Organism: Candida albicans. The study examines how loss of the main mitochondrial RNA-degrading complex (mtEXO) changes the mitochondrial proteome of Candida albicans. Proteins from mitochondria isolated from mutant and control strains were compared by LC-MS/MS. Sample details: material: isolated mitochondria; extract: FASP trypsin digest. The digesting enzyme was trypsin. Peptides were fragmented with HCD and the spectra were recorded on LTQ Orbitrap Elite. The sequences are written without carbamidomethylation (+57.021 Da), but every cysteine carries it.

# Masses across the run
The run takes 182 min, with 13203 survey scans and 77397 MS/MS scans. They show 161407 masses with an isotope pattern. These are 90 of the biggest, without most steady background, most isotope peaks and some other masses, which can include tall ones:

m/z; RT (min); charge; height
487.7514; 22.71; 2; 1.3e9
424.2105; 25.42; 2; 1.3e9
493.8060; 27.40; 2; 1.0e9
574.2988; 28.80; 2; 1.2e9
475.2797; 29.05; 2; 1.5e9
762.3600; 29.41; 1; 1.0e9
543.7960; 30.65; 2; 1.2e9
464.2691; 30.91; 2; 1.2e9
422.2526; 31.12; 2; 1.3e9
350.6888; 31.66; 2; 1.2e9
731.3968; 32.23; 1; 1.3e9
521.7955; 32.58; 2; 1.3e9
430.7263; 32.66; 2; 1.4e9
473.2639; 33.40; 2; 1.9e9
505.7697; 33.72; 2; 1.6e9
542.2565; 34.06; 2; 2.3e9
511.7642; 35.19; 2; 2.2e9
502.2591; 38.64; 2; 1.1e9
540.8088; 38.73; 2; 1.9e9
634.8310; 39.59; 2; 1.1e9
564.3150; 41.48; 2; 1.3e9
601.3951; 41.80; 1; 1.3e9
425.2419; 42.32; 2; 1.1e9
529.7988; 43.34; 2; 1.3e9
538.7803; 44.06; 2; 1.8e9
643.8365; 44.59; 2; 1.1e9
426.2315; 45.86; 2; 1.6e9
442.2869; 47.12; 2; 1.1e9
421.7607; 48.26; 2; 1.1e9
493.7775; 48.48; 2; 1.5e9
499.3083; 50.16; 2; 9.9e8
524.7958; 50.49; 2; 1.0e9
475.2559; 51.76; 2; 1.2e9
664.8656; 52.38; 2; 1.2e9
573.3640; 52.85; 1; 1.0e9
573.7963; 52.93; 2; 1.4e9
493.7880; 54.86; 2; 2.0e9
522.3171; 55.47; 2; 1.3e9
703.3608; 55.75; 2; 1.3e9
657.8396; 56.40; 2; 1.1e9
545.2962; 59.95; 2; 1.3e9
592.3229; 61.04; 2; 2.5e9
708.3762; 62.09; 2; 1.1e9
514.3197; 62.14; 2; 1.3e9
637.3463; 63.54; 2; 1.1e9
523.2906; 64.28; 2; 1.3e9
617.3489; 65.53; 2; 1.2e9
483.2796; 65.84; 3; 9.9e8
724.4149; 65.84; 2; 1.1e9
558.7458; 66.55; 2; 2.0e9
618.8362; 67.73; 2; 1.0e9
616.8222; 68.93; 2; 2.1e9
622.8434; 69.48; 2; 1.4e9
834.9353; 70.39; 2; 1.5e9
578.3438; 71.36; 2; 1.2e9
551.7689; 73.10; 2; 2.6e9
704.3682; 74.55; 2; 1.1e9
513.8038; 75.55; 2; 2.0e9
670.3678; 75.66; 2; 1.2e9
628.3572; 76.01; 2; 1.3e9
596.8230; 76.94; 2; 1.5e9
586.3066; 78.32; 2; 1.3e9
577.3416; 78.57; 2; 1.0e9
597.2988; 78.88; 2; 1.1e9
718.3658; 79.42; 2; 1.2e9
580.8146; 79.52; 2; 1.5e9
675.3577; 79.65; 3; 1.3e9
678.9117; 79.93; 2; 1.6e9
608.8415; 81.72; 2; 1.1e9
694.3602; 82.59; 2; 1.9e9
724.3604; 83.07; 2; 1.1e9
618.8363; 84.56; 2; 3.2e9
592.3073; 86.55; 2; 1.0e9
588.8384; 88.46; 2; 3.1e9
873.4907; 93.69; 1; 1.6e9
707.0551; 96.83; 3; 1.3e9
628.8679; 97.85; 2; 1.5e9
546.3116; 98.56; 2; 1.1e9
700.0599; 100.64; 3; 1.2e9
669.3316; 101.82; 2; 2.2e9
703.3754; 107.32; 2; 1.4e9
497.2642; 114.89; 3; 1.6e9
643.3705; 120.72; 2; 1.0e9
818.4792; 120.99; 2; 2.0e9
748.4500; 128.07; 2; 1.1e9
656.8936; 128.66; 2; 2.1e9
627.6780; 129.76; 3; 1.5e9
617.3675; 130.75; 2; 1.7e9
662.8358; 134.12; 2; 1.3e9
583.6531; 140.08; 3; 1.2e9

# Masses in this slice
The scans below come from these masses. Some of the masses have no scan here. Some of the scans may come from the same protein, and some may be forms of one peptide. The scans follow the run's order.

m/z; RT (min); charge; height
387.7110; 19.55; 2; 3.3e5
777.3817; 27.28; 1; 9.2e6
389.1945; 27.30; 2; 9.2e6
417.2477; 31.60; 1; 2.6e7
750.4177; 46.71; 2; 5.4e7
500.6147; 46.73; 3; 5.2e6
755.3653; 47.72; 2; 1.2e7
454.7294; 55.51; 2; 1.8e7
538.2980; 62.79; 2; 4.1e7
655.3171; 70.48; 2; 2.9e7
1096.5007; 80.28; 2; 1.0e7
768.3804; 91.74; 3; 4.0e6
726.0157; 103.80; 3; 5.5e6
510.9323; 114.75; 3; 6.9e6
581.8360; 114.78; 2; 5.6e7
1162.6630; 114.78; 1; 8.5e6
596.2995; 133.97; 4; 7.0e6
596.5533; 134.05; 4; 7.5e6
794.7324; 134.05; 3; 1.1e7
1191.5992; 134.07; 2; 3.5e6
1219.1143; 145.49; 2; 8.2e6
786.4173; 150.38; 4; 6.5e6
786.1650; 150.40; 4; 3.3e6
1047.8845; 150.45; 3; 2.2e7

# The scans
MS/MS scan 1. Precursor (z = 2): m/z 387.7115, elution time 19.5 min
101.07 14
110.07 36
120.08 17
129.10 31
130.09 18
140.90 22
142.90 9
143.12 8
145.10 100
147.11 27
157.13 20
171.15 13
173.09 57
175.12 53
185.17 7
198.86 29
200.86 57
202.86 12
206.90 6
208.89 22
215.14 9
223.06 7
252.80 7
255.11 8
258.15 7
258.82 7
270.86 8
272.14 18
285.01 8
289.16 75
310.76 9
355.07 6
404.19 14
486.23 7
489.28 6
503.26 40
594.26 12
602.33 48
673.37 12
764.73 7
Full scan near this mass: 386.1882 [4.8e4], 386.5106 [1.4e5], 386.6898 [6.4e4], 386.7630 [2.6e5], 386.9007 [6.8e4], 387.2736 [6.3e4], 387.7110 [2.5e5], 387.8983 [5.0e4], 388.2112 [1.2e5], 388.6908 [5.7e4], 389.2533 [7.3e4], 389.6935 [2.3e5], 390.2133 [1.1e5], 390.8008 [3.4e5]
Peptide call: TAVVDNR
Match confidence: 0.99
Could also be: none close
Peak assignments: 145.10 is a2 | 173.09 is b2 | 175.12 is y1 | 272.14 is y2-NH3 | 289.16 is y2 | 404.19 is y3 | 486.23 is y4-NH3 | 503.26 is y4 | 602.33 is y5 | 673.37 is y6

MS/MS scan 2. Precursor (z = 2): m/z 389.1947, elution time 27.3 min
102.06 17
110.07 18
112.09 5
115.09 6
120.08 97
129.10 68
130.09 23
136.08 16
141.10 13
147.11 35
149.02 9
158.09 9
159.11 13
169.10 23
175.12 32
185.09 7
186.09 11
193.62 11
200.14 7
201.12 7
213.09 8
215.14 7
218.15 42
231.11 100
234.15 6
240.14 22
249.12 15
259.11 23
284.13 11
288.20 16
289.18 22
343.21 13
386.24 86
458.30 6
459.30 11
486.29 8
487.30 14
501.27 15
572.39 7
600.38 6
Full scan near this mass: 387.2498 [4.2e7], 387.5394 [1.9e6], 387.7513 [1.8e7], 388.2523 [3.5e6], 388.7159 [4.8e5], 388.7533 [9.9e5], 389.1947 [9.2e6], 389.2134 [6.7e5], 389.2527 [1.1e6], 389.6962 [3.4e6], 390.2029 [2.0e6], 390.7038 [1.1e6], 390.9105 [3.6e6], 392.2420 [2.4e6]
Peptide call: EFDPAAK
Match confidence: 0.99
Could also be: none close
Peak assignments: 102.06 is a1 | 120.08 is imm F | 129.10 is y1-H2O | 130.09 is y1-NH3 | 141.10 is internal PA-CO | 147.11 is y1 | 169.10 is internal PA | 185.09 is internal DP-CO | 193.62 is y4(2+) | 200.14 is y2-H2O | 201.12 is y2-NH3 | 213.09 is internal DP | 218.15 is y2 | 240.14 is internal PAA | 249.12 is a2 | 259.11 is b2-H2O | 284.13 is internal DPA | 386.24 is y4 | 501.27 is y5

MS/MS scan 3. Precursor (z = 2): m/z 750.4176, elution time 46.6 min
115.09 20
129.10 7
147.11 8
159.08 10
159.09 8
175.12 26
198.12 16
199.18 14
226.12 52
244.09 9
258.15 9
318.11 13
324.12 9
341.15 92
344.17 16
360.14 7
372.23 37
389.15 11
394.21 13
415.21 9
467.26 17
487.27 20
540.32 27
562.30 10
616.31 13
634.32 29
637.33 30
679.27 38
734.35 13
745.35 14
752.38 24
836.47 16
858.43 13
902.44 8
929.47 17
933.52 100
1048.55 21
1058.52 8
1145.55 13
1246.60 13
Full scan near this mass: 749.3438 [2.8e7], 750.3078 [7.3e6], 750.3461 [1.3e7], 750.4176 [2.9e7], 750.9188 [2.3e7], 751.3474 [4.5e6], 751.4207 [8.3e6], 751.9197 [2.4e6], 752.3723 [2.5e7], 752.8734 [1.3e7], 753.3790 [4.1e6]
Peptide call: LLPQDPPAQPAPQK
Match confidence: 0.99
Could also be: none close
Peak assignments: 129.10 is y1-H2O | 147.11 is y1 | 199.18 is a2 | 258.15 is y2-NH3 | 341.15 is internal PQD | 372.23 is y3 | 394.21 is internal PPAQ | 467.26 is y9(2+) | 540.32 is y5 | 562.30 is internal PPAQPA | 637.33 is y12(2+) | 836.47 is y8 | 933.52 is y9 | 1048.55 is y10

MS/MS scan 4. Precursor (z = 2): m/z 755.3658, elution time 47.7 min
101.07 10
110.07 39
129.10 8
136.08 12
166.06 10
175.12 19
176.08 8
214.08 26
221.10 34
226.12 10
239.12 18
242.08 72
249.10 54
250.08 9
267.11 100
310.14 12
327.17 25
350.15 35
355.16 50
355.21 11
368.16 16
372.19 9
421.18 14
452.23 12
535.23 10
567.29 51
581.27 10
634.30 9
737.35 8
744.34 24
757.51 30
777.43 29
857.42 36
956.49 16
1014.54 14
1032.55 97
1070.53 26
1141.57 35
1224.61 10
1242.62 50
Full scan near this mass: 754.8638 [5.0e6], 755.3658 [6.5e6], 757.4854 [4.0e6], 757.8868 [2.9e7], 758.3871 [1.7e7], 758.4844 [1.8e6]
Peptide call: EHTANVLYENYR isolated at M+1
Match confidence: 0.99
Could also be: none close
Peak assignments: 110.07 is imm H | 136.08 is imm Y | 175.12 is y1 | 239.12 is a2 | 249.10 is b2-H2O | 267.11 is b2 | 350.15 is b3-H2O | 368.16 is b3 | 421.18 is b4-H2O | 452.23 is y3 | 535.23 is b5-H2O | 581.27 is y4 | 634.30 is b6-H2O | 744.34 is y5 | 857.42 is y6 | 956.49 is y7 | 1070.53 is y8 | 1141.57 is y9 | 1224.61 is y10-H2O | 1242.62 is y10

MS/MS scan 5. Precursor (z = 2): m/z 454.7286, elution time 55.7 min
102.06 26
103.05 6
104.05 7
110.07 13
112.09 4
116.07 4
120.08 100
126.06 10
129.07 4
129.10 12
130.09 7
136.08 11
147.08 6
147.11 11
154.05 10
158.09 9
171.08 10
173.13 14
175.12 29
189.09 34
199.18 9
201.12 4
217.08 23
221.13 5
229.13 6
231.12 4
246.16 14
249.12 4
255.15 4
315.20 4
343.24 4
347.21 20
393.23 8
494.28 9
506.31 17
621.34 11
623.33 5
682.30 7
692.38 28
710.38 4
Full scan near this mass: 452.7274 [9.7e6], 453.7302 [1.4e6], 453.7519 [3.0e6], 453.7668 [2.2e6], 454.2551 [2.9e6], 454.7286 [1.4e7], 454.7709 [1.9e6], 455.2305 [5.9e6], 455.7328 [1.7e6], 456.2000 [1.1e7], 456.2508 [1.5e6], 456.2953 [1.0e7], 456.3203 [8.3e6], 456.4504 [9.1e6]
Peptide call: SEADLFAR
Match confidence: 0.99
Could also be: none close
Peak assignments: 102.06 is imm E | 112.09 is imm R-NH3 | 120.08 is imm F | 158.09 is y1-NH3 | 175.12 is y1 | 189.09 is a2 | 217.08 is b2 | 229.13 is y2-NH3 | 246.16 is y2 | 393.23 is y3 | 506.31 is y4 | 621.34 is y5 | 692.38 is y6

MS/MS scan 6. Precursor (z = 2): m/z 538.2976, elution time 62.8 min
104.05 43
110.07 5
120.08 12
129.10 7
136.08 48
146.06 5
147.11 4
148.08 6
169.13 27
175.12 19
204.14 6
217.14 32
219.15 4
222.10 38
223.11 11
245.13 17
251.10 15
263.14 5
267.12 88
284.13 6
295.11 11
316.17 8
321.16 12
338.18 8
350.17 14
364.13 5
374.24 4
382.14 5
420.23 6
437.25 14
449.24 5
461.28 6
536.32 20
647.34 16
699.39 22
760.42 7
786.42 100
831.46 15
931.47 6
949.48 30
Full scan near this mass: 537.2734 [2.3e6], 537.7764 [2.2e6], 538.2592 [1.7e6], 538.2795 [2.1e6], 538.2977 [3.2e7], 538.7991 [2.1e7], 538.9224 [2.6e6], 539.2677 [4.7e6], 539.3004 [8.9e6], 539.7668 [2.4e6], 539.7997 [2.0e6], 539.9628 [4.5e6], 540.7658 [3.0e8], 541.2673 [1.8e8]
Peptide call: IMAIGESGLGK
Match confidence: 0.98
Could also be: none close
Peak assignments: 104.05 is imm M | 129.10 is y1-H2O | 147.11 is y1 | 204.14 is y2 | 217.14 is a2 | 245.13 is b2 | 316.17 is b3 | 374.24 is y4 | 461.28 is y5 | 647.34 is y7 | 760.42 is y8 | 831.46 is y9

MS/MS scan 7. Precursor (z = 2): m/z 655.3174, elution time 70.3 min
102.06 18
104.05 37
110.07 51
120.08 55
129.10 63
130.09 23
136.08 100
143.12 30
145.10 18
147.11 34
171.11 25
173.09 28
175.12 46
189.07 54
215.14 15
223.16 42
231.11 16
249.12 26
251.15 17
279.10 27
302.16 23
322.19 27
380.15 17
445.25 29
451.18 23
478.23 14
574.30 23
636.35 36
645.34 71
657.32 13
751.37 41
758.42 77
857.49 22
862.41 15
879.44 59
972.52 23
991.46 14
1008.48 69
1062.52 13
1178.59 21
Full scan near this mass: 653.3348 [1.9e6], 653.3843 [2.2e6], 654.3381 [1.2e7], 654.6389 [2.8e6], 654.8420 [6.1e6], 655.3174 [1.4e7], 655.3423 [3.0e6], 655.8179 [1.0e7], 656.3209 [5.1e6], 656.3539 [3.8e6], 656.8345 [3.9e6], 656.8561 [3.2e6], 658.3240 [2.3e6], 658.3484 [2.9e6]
Peptide call: MGIEQDNTVFR
Match confidence: 0.99
Could also be: none close
Peak assignments: 102.06 is imm E | 104.05 is imm M | 120.08 is imm F | 175.12 is y1 | 189.07 is b2 | 302.16 is b3 | 322.19 is y2 | 636.35 is y5 | 862.41 is y7-NH3 | 879.44 is y7 | 991.46 is y8-NH3 | 1008.48 is y8 | 1178.59 is y10
Likely co-fragmented peptide: ATYDVIAEGNVR, charge 2, m/z 654.34; its peaks: 173.09 is b2 | 445.25 is y4 | 451.18 is b4 | 574.30 is y5 | 645.34 is y6 | 758.42 is y7 | 857.49 is y8 | 972.52 is y9

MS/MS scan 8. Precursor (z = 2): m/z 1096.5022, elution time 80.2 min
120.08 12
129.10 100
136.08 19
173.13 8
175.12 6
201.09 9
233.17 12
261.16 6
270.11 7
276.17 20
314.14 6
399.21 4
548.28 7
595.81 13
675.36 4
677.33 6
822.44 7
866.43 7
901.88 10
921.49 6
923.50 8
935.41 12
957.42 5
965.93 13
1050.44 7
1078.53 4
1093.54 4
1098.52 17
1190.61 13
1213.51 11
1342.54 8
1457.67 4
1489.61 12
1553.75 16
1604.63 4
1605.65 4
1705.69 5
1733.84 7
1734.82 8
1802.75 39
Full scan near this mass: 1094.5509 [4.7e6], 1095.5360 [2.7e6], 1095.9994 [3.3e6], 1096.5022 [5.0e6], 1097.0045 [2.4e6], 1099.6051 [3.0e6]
Peptide call: IFKPTDFEYDEEESANTR isolated at M+1
Match confidence: 0.99
Could also be: none close
Peak assignments: 120.08 is imm F | 136.08 is imm Y | 175.12 is y1 | 233.17 is a2 | 261.16 is b2 | 276.17 is y2 | 314.14 is internal PTD | 548.28 is y5 | 677.33 is y6 | 901.88 is y15(2+) | 935.41 is y8 | 957.42 is y16-NH3(2+) | 965.93 is y16(2+) | 1050.44 is y9 | 1213.51 is y10 | 1342.54 is y11 | 1489.61 is y12 | 1604.63 is y13 | 1605.65 is y13 M+1 | 1705.69 is y14 | 1802.75 is y15

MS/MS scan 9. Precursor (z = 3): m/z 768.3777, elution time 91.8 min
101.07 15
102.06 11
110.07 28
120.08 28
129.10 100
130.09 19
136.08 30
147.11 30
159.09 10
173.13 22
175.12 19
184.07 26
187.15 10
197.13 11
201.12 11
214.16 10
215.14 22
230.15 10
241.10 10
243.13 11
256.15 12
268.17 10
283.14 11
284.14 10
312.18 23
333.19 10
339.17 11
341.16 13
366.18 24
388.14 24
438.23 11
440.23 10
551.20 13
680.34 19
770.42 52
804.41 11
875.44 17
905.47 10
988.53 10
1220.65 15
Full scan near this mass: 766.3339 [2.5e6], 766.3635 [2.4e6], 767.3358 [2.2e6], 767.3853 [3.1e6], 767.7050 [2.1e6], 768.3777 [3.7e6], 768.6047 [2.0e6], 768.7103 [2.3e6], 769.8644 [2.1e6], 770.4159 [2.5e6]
Peptide call: KYPWGVIEVDNENHNDFVK
Match confidence: 0.60
Could also be: none close
Peak assignments: 102.06 is imm E | 110.07 is imm H | 120.08 is imm F | 129.10 is y1-H2O | 130.09 is y1-NH3 | 136.08 is imm Y | 147.11 is y1 | 159.09 is imm W | 197.13 is y3(2+) | 341.16 is internal PWG | 440.23 is internal PWGV

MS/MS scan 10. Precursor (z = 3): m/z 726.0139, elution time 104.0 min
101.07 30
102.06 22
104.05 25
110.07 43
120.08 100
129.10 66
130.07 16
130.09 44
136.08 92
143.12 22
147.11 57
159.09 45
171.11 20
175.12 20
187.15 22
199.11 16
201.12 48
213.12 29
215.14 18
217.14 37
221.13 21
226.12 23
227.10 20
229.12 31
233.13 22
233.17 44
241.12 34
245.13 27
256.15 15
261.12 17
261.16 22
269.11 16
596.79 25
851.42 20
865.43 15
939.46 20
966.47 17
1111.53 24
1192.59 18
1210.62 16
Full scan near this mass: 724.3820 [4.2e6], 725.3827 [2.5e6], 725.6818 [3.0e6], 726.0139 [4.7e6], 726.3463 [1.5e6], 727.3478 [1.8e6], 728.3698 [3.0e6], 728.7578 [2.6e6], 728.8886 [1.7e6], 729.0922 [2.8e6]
Peptide call: YPWGVIEVDNENHNDFVK isolated at M+1
Match confidence: 0.40
Could also be: none close
Peak assignments: 102.06 is imm E | 110.07 is imm H | 120.08 is imm F | 129.10 is y1-H2O | 130.09 is y1-NH3 | 136.08 is imm Y | 147.11 is y1 | 159.09 is imm W | 233.13 is a2 | 261.12 is b2

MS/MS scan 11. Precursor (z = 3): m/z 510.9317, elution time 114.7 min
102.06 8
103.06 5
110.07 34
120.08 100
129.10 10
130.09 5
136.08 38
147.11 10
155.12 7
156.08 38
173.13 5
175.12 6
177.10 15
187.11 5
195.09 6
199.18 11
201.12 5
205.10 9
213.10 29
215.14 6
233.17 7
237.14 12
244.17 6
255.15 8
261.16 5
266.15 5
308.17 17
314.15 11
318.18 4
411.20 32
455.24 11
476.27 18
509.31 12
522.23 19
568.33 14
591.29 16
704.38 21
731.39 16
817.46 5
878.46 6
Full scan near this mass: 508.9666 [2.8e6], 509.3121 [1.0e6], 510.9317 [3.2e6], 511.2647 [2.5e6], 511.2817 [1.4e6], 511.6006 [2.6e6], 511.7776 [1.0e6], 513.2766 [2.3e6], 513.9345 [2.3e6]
Peptide call: VHAFLYFIEPTGH
Match confidence: 0.99
Could also be: none close
Peak assignments: 102.06 is imm E | 110.07 is imm H | 120.08 is imm F | 136.08 is imm Y | 156.08 is y1 | 195.09 is y2-H2O | 213.10 is y2 | 233.17 is internal FL-CO | 237.14 is b2 | 261.16 is internal FL | 308.17 is b3 | 314.15 is y3 | 411.20 is y4 | 455.24 is b4 | 522.23 is y5-H2O | 568.33 is b5 | 731.39 is b6 | 878.46 is b7

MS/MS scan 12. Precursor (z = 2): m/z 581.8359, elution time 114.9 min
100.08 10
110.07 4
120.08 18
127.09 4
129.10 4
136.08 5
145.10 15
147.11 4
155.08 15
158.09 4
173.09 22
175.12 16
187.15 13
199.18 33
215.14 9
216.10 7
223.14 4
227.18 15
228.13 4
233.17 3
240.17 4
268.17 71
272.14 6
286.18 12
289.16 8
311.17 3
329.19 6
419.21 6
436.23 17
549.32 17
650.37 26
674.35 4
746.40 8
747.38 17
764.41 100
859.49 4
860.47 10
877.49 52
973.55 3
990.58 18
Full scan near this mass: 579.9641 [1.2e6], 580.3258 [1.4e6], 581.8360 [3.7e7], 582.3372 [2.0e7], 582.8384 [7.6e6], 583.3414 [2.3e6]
Peptide call: ATLINTLFNR
Match confidence: 0.99
Could also be: none close
Peak assignments: 120.08 is imm F | 145.10 is a2 | 155.08 is b2-H2O | 158.09 is y1-NH3 | 173.09 is b2 | 175.12 is y1 | 187.15 is internal TL-CO | 199.18 is internal LI-CO | 215.14 is internal TL | 216.10 is internal NT | 227.18 is internal LI | 228.13 is internal IN | 268.17 is b3-H2O | 272.14 is y2-NH3 | 286.18 is b3 | 289.16 is y2 | 311.17 is internal INT-H2O | 329.19 is internal INT | 419.21 is y3-NH3 | 436.23 is y3 | 549.32 is y4 | 650.37 is y5 | 746.40 is y6-H2O | 747.38 is y6-NH3 | 764.41 is y6 | 859.49 is y7-H2O | 860.47 is y7-NH3 | 877.49 is y7 | 973.55 is y8-NH3 | 990.58 is y8

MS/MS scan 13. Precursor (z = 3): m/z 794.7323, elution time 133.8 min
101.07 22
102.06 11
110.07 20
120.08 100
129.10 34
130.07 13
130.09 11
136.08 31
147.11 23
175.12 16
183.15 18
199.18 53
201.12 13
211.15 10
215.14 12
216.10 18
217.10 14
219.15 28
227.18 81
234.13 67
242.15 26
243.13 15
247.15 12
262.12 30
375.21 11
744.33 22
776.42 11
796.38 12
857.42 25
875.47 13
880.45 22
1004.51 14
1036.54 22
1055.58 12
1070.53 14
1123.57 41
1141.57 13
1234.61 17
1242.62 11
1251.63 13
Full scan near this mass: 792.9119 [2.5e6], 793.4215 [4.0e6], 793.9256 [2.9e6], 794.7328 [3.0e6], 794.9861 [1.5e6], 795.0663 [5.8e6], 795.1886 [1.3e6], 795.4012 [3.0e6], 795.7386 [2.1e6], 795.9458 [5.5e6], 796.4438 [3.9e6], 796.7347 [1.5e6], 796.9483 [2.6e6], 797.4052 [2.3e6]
Peptide call: NFLEELKEHTANVLYENYR
Match confidence: 0.90
Could also be: none close
Peak assignments: 102.06 is imm E | 110.07 is imm H | 120.08 is imm F | 136.08 is imm Y | 175.12 is y1 | 215.14 is internal LE-CO | 234.13 is a2 | 243.13 is internal LE | 262.12 is b2 | 375.21 is b3 | 744.33 is y5 | 857.42 is y6 | 1070.53 is y8 | 1141.57 is y9 | 1242.62 is y10

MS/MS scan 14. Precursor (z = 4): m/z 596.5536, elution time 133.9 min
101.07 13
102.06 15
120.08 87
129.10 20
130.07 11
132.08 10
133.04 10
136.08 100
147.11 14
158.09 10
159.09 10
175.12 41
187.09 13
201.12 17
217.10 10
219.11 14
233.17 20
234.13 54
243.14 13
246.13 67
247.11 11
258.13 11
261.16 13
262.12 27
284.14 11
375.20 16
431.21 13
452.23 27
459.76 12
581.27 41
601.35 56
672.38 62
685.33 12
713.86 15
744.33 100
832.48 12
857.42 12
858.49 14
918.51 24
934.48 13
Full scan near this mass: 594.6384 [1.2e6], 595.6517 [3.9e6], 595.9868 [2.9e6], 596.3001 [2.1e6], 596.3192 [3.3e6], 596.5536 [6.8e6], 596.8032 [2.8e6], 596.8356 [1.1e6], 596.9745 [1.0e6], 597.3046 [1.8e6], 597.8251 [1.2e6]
Peptide call: NFLEELKEHTANVLYENYR isolated at M+1
Match confidence: 0.90
Could also be: none close
Peak assignments: 102.06 is imm E | 120.08 is imm F | 136.08 is imm Y | 158.09 is y1-NH3 | 175.12 is y1 | 233.17 is internal FL-CO | 234.13 is a2 | 243.14 is internal LE | 261.16 is internal FL | 262.12 is b2 | 375.20 is b3 | 452.23 is y3 | 581.27 is y4 | 713.86 is b12(2+) | 744.33 is y5 | 857.42 is y6

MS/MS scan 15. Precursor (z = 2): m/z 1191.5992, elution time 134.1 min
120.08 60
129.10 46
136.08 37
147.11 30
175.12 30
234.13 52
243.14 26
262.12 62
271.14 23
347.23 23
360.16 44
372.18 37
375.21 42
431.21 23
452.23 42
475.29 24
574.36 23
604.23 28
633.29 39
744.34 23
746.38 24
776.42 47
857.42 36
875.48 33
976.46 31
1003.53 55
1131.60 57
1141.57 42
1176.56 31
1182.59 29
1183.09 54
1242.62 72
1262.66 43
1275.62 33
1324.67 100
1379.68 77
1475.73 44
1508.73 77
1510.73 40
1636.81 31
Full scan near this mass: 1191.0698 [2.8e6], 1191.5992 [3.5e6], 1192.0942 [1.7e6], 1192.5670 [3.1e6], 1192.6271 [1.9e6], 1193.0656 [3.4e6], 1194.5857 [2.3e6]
The same neutral mass as scan 13, at another charge and at about the same time. Shared peaks include that scan's b2, b3, y1, y5, y6, y9 and y10.
Peptide call: NFLEELKEHTANVLYENYR
Match confidence: 0.99
Could also be: none close
Peak assignments: 120.08 is imm F | 136.08 is imm Y | 175.12 is y1 | 234.13 is a2 | 243.14 is internal LE | 262.12 is b2 | 372.18 is internal LEE | 375.21 is b3 | 452.23 is y3 | 633.29 is b5 | 744.34 is y5 | 746.38 is b6 | 857.42 is y6 | 1141.57 is y9 | 1182.59 is precursor-H2O(2+) | 1183.09 is precursor-NH3(2+) | 1242.62 is y10 | 1379.68 is y11 | 1508.73 is y12 | 1636.81 is y13
Likely co-fragmented peptide: VGNPFDEDTFMGAQVSDVQLSK, charge 2, m/z 1192.57; its peaks: 147.11 is y1 | 271.14 is b3 | 347.23 is y3 | 475.29 is y4 | 574.36 is y5 | 776.42 is y7 | 1131.60 is y11 | 1262.66 is y12

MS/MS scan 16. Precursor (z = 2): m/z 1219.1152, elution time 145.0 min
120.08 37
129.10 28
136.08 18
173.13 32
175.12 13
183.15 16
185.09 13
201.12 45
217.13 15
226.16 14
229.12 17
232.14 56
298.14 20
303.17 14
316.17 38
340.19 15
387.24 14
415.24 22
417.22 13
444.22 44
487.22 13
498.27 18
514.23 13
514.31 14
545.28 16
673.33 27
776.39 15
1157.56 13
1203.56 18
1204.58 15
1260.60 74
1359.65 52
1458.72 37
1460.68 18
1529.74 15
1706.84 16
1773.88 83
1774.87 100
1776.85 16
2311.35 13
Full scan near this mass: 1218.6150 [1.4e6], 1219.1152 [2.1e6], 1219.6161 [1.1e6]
Peptide call: SIIDSFPFAVVGSTNEVQTPDGR isolated at M+1
Match confidence: 0.99
Could also be: none close
Peak assignments: 120.08 is imm F | 173.13 is a2 | 175.12 is y1 | 201.12 is b2 | 229.12 is internal ID | 232.14 is y2 | 316.17 is internal PFA | 415.24 is internal PFAV | 444.22 is y4 | 514.31 is internal PFAVV | 545.28 is y5 | 673.33 is y6 | 1203.56 is y11 | 1260.60 is y12 | 1359.65 is y13 | 1458.72 is y14 | 1529.74 is y15 | 1773.88 is y17 | 1774.87 is y17 M+1

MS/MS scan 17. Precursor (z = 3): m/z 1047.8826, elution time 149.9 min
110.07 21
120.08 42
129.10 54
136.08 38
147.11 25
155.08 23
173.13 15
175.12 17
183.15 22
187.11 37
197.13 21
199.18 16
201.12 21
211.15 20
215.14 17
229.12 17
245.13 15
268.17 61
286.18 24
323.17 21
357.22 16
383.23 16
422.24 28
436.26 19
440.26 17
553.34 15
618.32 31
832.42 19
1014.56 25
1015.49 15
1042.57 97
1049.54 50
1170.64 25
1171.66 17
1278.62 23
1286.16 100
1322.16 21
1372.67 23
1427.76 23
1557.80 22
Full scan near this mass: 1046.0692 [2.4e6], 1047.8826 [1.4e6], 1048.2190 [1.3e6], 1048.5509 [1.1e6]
Peptide call: VSVITAPGFGESINNVEAWKPIVDEINSR
Match confidence: 0.90
Could also be: none close
Peak assignments: 120.08 is imm F | 155.08 is internal PG | 173.13 is internal SI-CO | 175.12 is y1 | 183.15 is internal PI-CO | 187.11 is b2 | 197.13 is internal IT-H2O | 201.12 is internal SI | 211.15 is internal PI | 215.14 is internal IT | 229.12 is internal VE | 245.13 is y2-NH3 | 268.17 is b3-H2O | 286.18 is b3 | 383.23 is internal ITAP | 553.34 is b6-H2O | 618.32 is y5 | 832.42 is y7 | 1042.57 is y9 | 1170.64 is y10 | 1286.16 is y23(2+) | 1427.76 is y12

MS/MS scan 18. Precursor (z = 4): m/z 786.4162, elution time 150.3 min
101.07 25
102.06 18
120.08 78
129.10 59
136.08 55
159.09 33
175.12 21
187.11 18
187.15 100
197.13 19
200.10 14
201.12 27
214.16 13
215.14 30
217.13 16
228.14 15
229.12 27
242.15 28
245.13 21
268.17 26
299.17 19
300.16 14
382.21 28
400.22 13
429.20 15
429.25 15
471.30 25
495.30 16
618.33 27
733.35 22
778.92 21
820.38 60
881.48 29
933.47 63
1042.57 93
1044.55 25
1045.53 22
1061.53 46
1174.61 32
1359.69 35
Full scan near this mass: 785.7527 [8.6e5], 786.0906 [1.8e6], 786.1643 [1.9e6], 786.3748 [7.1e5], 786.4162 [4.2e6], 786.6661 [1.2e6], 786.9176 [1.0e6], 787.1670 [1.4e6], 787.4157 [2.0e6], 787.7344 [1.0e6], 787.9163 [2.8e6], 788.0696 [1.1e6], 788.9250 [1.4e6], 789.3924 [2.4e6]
Peptide call: VSVITAPGFGESINNVEAWKPIVDEINSR isolated at M+1
Match confidence: 0.55
Could also be: none close
Peak assignments: 102.06 is imm E | 120.08 is imm F | 159.09 is imm W | 175.12 is y1 | 187.11 is b2 | 245.13 is y2-NH3 | 268.17 is b3-H2O | 300.16 is internal VEA | 618.33 is y5 | 733.35 is y6 | 778.92 is y13(2+) | 1042.57 is y9

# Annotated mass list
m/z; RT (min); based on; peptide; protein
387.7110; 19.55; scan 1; TAVVDNR; CDC3
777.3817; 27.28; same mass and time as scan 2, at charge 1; EFDPAAK; CDC3
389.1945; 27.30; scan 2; EFDPAAK; CDC3
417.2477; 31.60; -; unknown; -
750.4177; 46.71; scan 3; LLPQDPPAQPAPQK; CDC3
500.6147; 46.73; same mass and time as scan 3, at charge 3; LLPQDPPAQPAPQK; CDC3
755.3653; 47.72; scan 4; EHTANVLYENYR isolated at M+1; CDC3
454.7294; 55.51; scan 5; SEADLFAR; CDC3
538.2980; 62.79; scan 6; IMAIGESGLGK; CDC3
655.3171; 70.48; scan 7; MGIEQDNTVFR; CDC3
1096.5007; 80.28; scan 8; IFKPTDFEYDEEESANTR isolated at M+1; CDC3
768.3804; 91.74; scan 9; KYPWGVIEVDNENHNDFVK (uncertain); CDC3, if the peptide is right
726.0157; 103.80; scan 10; YPWGVIEVDNENHNDFVK isolated at M+1 (only a guess); CDC3, if the peptide is right
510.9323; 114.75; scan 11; VHAFLYFIEPTGH; CDC3
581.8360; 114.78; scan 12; ATLINTLFNR; CDC3
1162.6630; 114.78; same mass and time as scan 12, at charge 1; ATLINTLFNR; CDC3
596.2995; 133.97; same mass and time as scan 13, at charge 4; NFLEELKEHTANVLYENYR; CDC3
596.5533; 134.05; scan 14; NFLEELKEHTANVLYENYR isolated at M+1; CDC3
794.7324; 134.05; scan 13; NFLEELKEHTANVLYENYR; CDC3
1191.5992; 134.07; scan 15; NFLEELKEHTANVLYENYR; CDC3
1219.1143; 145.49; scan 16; SIIDSFPFAVVGSTNEVQTPDGR isolated at M+1; CDC3
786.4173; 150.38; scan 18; VSVITAPGFGESINNVEAWKPIVDEINSR isolated at M+1 (uncertain); CDC3, if the peptide is right
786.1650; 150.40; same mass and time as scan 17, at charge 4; VSVITAPGFGESINNVEAWKPIVDEINSR; CDC3
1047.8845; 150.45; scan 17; VSVITAPGFGESINNVEAWKPIVDEINSR; CDC3

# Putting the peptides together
- Scans 1, 2, 3, 4, 5, 6, 7, 8, 11, 12, 13, 14, 15, 16 and 17: 13 peptides of Cell division control protein 3 (CDC3, P39826). These scans cover residues 38-58, 98-126, 140-159, 211-251, 283-301, 308-325, 362-369 and 396-409 of its 416 residues. Scans 9, 10 and 18 may belong here too.